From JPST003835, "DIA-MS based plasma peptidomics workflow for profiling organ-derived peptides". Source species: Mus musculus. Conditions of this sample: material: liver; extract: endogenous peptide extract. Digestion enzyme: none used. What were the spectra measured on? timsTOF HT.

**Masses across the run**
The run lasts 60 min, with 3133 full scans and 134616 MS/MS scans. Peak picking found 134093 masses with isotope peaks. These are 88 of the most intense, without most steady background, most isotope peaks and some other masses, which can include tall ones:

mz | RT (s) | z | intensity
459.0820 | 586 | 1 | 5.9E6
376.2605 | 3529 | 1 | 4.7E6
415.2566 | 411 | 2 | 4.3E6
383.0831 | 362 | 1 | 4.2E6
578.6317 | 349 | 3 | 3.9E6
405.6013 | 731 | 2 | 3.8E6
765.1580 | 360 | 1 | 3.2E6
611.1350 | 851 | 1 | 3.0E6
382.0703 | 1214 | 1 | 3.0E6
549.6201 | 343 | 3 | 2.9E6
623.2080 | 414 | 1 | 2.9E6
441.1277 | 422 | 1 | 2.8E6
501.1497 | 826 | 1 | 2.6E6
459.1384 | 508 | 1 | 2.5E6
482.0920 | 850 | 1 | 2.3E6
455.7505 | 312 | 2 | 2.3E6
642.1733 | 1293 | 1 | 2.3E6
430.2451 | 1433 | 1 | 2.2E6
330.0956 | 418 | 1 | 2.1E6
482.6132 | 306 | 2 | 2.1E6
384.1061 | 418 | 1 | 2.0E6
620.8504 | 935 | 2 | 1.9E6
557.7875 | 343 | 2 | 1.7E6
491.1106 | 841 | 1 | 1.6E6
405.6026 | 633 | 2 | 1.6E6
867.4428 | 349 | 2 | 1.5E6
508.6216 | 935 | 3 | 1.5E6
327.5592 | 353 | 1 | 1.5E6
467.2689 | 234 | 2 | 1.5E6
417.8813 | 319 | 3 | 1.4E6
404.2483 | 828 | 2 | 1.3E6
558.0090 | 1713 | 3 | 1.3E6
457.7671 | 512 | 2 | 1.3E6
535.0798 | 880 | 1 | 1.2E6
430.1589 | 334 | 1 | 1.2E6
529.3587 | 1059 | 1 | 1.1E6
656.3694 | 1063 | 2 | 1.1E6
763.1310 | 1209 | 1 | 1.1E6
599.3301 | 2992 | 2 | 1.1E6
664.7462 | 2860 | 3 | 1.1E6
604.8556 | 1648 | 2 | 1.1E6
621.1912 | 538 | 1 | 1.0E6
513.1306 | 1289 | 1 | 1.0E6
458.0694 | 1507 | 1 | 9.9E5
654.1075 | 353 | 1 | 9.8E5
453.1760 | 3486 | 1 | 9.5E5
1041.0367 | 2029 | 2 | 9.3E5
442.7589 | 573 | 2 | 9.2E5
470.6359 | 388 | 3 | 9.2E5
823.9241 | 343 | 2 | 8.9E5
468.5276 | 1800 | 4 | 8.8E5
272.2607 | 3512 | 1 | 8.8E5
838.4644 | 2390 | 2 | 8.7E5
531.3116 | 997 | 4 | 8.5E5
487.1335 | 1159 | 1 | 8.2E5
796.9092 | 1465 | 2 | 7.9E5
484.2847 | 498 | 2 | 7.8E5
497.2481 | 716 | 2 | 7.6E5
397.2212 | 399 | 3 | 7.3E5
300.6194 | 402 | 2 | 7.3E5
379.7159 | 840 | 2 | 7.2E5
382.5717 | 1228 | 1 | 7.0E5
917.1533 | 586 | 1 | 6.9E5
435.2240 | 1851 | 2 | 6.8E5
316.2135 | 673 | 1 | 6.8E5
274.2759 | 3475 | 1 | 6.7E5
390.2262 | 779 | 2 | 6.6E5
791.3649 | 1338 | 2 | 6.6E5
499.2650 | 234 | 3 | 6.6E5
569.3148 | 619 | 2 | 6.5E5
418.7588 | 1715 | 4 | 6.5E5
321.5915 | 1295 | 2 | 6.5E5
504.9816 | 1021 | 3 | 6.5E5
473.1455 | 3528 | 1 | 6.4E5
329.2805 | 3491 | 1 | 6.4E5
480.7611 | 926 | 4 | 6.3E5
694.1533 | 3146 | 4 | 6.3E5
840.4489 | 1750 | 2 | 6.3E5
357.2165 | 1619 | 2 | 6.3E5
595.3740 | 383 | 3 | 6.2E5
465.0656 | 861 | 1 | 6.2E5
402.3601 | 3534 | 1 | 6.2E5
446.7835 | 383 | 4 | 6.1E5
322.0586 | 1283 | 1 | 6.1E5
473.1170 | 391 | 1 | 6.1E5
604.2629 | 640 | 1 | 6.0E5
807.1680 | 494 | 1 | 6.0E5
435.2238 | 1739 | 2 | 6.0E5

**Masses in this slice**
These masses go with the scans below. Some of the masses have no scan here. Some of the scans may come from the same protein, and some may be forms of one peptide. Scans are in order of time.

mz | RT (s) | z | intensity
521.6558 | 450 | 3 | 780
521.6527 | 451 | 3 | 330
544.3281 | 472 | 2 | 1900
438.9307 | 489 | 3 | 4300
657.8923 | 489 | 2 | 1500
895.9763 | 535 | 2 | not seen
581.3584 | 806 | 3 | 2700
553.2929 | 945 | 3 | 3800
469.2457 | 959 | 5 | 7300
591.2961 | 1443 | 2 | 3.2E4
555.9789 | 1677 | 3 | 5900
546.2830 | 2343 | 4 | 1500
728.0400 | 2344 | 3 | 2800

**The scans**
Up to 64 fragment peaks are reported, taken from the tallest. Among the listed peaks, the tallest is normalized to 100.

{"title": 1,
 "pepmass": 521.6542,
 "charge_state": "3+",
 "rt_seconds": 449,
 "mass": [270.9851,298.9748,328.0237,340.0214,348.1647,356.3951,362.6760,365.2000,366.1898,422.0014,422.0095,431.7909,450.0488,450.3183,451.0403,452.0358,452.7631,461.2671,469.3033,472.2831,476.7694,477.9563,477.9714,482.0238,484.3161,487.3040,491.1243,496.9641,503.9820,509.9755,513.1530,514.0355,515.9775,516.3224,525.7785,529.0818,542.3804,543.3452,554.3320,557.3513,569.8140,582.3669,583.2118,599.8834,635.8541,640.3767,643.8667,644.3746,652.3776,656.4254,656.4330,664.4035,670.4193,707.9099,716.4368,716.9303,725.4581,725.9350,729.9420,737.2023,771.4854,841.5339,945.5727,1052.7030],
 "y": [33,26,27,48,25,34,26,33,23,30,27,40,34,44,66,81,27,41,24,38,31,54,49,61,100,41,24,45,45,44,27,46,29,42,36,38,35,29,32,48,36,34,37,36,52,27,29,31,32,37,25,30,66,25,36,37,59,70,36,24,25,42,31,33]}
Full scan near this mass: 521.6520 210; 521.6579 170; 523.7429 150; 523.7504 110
Matches:
1) NHLDGKKKTIPAKL, probability 55%
2) other, probability 45%
From: Acyl-coenzyme A thioesterase 3 (Acot3, Q9QYR7), if the peptide is right
Peak identities:
* 599.8834 = y11++
* 656.4254 = y12++
* 365.2000 = b3
* 461.2671 = b8++
* 652.3776 = b12++
* 716.4368 = b13++
* 348.1647 = b3-NH3
* 452.7631 = b8-NH3++
* 643.8667 = b12-NH3++
* 707.9099 = b13-NH3++
* 515.9775 = precursor-NH3+++

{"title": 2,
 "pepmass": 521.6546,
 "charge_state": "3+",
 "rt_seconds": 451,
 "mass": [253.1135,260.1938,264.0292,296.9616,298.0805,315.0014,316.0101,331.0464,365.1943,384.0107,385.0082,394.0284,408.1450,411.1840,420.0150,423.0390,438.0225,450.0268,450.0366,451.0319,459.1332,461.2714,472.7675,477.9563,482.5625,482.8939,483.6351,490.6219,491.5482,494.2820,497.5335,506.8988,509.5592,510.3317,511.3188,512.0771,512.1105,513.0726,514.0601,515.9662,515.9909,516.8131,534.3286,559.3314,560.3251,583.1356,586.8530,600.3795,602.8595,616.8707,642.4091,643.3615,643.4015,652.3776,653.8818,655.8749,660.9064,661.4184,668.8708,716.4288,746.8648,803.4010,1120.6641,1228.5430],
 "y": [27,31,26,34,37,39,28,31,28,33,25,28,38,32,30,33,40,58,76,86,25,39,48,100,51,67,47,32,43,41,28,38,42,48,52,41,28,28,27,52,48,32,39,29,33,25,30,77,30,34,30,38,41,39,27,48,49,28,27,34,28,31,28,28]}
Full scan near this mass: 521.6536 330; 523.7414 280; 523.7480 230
Matches:
1) NHLDGKKKTIPAKL, probability 90%
From: Acyl-coenzyme A thioesterase 3 (Acot3, Q9QYR7)
Peak identities:
* 260.1938 = y2
* 642.4091 = y6
* 483.6351 = y13+++
* 365.1943 = b3
* 461.2714 = b8++
* 616.8707 = b11++
* 652.3776 = b12++
* 716.4288 = b13++
* 559.3314 = b10-H2O++
* 643.3615 = b12-H2O++
* 515.9662 = precursor-NH3+++

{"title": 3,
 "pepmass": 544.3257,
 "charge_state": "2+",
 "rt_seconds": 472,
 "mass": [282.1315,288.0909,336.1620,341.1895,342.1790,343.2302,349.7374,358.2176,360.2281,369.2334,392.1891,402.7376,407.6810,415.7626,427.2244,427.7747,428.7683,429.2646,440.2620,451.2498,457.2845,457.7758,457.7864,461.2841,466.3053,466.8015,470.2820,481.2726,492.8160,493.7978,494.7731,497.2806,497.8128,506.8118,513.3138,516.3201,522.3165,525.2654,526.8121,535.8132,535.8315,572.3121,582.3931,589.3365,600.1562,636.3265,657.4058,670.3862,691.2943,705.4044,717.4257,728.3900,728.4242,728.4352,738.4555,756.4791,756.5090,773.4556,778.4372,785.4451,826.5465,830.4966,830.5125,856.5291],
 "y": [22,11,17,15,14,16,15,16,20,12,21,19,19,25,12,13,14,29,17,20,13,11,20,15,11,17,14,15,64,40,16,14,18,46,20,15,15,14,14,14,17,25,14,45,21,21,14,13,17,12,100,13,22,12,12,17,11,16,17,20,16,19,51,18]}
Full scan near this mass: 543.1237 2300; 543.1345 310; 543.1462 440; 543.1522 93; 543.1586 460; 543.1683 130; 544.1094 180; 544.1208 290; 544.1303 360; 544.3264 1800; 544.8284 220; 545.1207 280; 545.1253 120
Matches:
1) TGVLKQTKGVG, probability 99%
From: Histone H1.0 (H1-0, P10922)
Peak identities:
* 360.2281 = y4
* 589.3365 = y6
* 717.4257 = y7
* 830.5125 = y8
* 415.7626 = y8++
* 493.7978 = y10++
* 728.4352 = b7
* 856.5291 = b8
* 428.7683 = b8++
* 457.2845 = b9++
* 506.8118 = b10++
* 572.3121 = y6-NH3
* 497.8128 = b10-H2O++
* 535.8132 = precursor-NH3++

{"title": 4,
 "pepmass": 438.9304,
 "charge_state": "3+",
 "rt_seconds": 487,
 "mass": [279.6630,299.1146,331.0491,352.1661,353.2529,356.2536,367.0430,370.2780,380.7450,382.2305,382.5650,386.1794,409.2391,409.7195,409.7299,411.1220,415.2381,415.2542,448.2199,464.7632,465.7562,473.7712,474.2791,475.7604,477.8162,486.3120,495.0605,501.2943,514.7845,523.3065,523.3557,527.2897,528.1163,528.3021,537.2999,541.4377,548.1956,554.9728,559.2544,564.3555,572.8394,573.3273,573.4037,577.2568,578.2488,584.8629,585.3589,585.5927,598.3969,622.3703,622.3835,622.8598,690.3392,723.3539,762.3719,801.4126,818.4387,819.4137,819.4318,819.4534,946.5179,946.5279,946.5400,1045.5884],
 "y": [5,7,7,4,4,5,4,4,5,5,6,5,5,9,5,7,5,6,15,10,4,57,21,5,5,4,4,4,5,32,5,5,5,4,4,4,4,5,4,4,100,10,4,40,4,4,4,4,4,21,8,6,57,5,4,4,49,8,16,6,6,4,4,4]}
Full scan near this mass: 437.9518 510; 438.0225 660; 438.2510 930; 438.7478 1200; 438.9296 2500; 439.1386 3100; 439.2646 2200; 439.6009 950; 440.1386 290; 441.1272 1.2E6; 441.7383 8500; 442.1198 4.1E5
Matches:
1) AVVVKKIETRDG, probability 99%
From: Keratin, type II cytoskeletal 8 (Krt8, P11679) (or a close relative)
Peak identities:
* 448.2199 = y4
* 577.2568 = y5
* 690.3392 = y6
* 818.4387 = y7
* 409.7195 = y7++
* 946.5279 = y8
* 473.7712 = y8++
* 1045.5884 = y9
* 523.3065 = y9++
* 572.8394 = y10++
* 622.3703 = y11++
* 559.2544 = y5-H2O
* 801.4126 = y7-NH3
* 464.7632 = y8-H2O++
* 514.7845 = y9-NH3++
* 370.2780 = internal-KKI

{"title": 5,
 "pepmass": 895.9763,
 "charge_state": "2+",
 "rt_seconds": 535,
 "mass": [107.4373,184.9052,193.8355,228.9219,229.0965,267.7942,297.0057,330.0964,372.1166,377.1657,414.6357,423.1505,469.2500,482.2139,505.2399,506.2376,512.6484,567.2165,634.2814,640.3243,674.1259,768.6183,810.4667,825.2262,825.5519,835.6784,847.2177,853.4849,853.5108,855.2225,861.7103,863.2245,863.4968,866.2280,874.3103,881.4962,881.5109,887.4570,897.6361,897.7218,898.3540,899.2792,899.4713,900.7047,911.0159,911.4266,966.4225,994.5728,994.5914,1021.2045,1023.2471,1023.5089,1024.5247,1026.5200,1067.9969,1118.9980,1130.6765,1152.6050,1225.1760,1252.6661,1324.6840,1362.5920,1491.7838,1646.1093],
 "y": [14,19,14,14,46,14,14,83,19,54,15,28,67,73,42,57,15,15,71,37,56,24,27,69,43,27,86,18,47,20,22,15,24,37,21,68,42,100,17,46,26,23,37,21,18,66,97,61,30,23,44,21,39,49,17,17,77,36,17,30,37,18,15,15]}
Matches:
1) AMHKATKLLYESRDQ, probability 90%
From: Zinc finger FYVE domain-containing protein 21 (Zfyve21, Q8VCM3)
Peak identities:
* 505.2399 = y4
* 634.2814 = y5
* 1023.5089 = y8
* 1252.6661 = y10
* 640.3243 = b6
* 881.4962 = b8
* 994.5914 = b9
* 863.4968 = b8-H2O
* 853.5108 = a8
* 887.4570 = precursor-NH3++

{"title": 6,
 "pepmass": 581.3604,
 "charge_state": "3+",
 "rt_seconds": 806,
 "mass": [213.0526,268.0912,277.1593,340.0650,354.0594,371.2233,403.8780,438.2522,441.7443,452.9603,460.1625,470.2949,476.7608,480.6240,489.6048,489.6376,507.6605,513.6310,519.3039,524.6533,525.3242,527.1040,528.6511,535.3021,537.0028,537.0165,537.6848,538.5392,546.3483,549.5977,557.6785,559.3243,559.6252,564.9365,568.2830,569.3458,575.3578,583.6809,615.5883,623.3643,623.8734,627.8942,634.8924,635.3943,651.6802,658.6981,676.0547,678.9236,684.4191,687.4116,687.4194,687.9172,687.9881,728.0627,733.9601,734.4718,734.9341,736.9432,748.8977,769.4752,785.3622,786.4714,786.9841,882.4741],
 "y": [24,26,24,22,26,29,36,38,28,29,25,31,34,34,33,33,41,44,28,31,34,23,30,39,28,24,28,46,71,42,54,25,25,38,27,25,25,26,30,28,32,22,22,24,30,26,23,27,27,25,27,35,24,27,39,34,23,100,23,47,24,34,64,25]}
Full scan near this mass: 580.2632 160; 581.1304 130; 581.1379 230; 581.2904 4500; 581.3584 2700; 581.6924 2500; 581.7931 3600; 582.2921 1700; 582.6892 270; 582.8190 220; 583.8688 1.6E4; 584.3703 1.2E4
Against scan 4, the neutral mass is about 427.29 Da heavier. Shifted by that mass, divided by the ion's charge: scan 4's y7++ to 623.3643 (y11++ here), y8++ to 687.4116 (y12++ here), y9++ to 736.9432 (y13++ here), y10++ to 786.4714 (y14++ here).
Matches:
1) AVVVKKIETRDGKLVS, probability 90%
From: Keratin, type II cytoskeletal 8 (Krt8, P11679) (or a close relative)
Peak identities:
* 438.2522 = y8++
* 559.3243 = y10++
* 623.3643 = y11++
* 687.4116 = y12++
* 736.9432 = y13++
* 786.4714 = y14++
* 524.6533 = y14+++
* 557.6785 = y15+++
* 769.4752 = b14++
* 575.3578 = precursor-H2O+++
* 687.9172 = y12++ isotope

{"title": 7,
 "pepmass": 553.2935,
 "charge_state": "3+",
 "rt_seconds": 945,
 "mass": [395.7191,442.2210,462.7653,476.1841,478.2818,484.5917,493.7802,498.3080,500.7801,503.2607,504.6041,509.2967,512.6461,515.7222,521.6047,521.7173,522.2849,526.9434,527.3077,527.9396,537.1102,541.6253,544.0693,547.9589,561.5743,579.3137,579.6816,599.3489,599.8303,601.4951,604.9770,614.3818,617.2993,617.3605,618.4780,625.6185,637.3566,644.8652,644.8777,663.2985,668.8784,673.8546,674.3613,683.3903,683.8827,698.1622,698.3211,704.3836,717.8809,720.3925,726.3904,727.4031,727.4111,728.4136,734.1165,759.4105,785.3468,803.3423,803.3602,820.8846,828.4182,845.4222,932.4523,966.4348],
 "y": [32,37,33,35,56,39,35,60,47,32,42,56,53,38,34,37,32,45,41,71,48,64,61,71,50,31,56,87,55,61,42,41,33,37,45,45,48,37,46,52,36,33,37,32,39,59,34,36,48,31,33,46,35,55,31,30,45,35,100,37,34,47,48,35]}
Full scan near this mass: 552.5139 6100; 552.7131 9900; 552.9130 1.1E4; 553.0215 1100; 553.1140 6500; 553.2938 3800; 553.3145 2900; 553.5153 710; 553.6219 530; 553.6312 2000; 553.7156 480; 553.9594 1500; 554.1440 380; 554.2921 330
Matches:
1) [Acetyl]-SIRVTQKSYKMSTS, probability 90%
From: Keratin, type II cytoskeletal 8 (Krt8, P11679) (or a close relative)
Peak identities:
* 803.3602 = y7
* 498.3080 = b4
* 599.3489 = b5
* 727.4111 = b6
* 617.3605 = b10++
* 726.3904 = b12++
* 698.3211 = y6-H2O
* 785.3468 = y7-H2O
* 462.7653 = b8-H2O++
* 673.8546 = b11-H2O++
* 674.3613 = b11-NH3++
* 717.8809 = b12-NH3++

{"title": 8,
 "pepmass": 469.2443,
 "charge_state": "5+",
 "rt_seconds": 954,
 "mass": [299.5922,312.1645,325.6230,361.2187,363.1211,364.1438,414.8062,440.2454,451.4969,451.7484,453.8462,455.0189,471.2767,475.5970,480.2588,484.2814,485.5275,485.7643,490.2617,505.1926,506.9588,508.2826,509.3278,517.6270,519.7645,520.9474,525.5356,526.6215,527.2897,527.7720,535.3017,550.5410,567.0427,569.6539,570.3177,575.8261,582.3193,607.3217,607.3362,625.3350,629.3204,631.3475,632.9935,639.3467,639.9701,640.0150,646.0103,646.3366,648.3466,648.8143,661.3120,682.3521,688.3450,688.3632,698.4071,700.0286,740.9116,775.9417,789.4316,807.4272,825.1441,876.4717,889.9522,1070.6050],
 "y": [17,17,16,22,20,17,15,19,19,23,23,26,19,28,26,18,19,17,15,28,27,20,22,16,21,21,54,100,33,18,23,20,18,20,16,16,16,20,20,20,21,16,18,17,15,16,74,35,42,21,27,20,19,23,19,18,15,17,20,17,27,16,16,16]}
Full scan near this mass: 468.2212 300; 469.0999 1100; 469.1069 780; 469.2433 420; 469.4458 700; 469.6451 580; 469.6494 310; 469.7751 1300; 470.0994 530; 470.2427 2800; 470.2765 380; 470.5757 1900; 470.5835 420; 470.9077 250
Matches: unknown

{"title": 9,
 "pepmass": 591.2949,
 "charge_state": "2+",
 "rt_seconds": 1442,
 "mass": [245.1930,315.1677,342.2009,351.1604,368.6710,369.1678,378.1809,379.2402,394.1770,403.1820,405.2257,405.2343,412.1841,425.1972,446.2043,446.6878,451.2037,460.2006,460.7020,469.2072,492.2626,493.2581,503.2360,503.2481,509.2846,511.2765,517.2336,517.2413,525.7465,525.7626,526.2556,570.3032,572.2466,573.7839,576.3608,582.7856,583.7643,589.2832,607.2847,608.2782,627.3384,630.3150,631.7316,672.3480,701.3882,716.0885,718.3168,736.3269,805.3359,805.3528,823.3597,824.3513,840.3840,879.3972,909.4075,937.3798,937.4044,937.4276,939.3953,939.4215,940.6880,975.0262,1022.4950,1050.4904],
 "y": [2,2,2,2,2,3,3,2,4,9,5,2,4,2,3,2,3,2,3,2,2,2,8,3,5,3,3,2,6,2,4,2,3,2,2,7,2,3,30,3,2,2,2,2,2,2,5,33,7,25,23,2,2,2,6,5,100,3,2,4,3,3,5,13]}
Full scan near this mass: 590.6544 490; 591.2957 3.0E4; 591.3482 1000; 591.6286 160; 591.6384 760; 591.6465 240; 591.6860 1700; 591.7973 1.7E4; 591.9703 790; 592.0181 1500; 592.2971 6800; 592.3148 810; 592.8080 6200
Matches:
1) RTFSDESNIL, probability 99%
From: Phospholipid-transporting ATPase 11C (Atp11c, Q9QZW0)
Peak identities:
* 405.2257 = b3
* 492.2626 = b4
* 607.2847 = b5
* 736.3269 = b6
* 368.6710 = b6++
* 823.3597 = b7
* 412.1841 = b7++
* 937.4044 = b8
* 469.2072 = b8++
* 1050.4904 = b9
* 525.7465 = b9++
* 342.2009 = y3-NH3
* 718.3168 = b6-H2O
* 805.3528 = b7-H2O
* 403.1820 = b7-H2O++
* 460.2006 = b8-H2O++
* 517.2336 = b9-NH3++
* 909.4075 = a8
* 1022.4950 = a9
* 582.7856 = precursor-NH3++
* 315.1677 = internal-SNI

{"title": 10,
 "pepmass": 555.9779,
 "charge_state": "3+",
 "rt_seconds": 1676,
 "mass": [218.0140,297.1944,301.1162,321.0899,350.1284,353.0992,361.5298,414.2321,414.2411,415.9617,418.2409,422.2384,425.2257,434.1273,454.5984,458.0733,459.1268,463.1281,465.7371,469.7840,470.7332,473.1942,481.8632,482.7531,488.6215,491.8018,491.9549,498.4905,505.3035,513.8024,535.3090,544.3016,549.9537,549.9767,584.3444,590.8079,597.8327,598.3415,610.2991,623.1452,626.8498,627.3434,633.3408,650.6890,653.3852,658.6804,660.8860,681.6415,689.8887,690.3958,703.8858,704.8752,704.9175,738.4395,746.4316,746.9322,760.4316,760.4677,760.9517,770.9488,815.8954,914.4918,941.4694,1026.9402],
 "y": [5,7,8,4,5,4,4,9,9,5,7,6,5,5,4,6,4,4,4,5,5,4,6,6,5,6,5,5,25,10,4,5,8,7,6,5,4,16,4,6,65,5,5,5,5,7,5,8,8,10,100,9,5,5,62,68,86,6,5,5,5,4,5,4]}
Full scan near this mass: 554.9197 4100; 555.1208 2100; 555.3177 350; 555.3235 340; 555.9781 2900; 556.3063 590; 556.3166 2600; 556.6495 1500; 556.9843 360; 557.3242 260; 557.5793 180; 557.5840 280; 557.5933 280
Matches:
1) ARVSAPRSLAWGPGLQ, probability 99%
From: Protein O-glucosyltransferase 3 (Poglut3, G5E897)
Peak identities:
* 414.2321 = y4
* 414.2411 = b4
* 738.4395 = b7
* 469.7840 = b9++
* 505.3035 = b10++
* 598.3415 = b11++
* 626.8498 = b12++
* 703.8858 = b14++
* 760.4316 = b15++
* 549.9767 = precursor-H2O+++

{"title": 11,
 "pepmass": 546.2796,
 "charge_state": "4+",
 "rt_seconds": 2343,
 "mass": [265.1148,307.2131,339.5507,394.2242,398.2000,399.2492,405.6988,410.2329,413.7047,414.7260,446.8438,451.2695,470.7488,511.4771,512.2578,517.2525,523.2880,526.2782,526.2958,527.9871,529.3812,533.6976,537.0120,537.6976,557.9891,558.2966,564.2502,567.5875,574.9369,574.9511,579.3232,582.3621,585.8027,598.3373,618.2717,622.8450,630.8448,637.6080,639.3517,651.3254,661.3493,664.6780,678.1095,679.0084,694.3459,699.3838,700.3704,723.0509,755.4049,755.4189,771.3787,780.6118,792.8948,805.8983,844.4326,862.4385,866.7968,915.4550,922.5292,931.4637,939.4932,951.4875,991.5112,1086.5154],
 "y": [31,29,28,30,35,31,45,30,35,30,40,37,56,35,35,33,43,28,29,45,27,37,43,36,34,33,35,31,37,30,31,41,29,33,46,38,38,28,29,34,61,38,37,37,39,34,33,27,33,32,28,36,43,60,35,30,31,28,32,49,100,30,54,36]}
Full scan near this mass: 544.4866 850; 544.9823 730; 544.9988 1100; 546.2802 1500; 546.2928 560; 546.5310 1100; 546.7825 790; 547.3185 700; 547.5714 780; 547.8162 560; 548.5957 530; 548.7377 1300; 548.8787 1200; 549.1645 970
Matches:
1) FSIIHFTYSFPSTQKHEL, probability 90%
From: Probable N-acetyltransferase family 8 member 5 (Nat8f5, Q9QXS8)
Peak identities:
* 398.2000 = y3
* 526.2958 = y4
* 755.4049 = y6
* 939.4932 = y8
* 792.8948 = y13++
* 679.0084 = y17+++
* 598.3373 = b5
* 414.7260 = b7-H2O++
* 991.5112 = b8-H2O

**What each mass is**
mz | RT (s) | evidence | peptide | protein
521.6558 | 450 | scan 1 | NHLDGKKKTIPAKL (uncertain) | Acot3, if the peptide is right
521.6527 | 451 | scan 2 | NHLDGKKKTIPAKL | Acot3
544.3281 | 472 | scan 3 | TGVLKQTKGVG | H1-0
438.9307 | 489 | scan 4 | AVVVKKIETRDG | Krt8 (or a close relative)
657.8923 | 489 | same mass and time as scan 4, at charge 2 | AVVVKKIETRDG | Krt8 (or a close relative)
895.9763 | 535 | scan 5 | AMHKATKLLYESRDQ | Zfyve21
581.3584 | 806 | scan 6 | AVVVKKIETRDGKLVS | Krt8 (or a close relative)
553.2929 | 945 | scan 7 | [Acetyl]-SIRVTQKSYKMSTS | Krt8 (or a close relative)
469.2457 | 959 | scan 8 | unknown | -
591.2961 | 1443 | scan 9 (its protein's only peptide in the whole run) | RTFSDESNIL | Atp11c (rests on one peptide)
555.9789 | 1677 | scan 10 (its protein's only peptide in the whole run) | ARVSAPRSLAWGPGLQ | Poglut3 (rests on one peptide)
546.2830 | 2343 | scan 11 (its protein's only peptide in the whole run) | FSIIHFTYSFPSTQKHEL | Nat8f5 (rests on one peptide)
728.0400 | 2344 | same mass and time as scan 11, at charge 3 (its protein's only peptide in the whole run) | FSIIHFTYSFPSTQKHEL | Nat8f5 (rests on one peptide)

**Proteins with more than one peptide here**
- Scans 4, 6 and 7: 3 peptides of Keratin, type II cytoskeletal 8 (Krt8, P11679). These scans cover residues 2-15 and 467-482 of its 490 residues.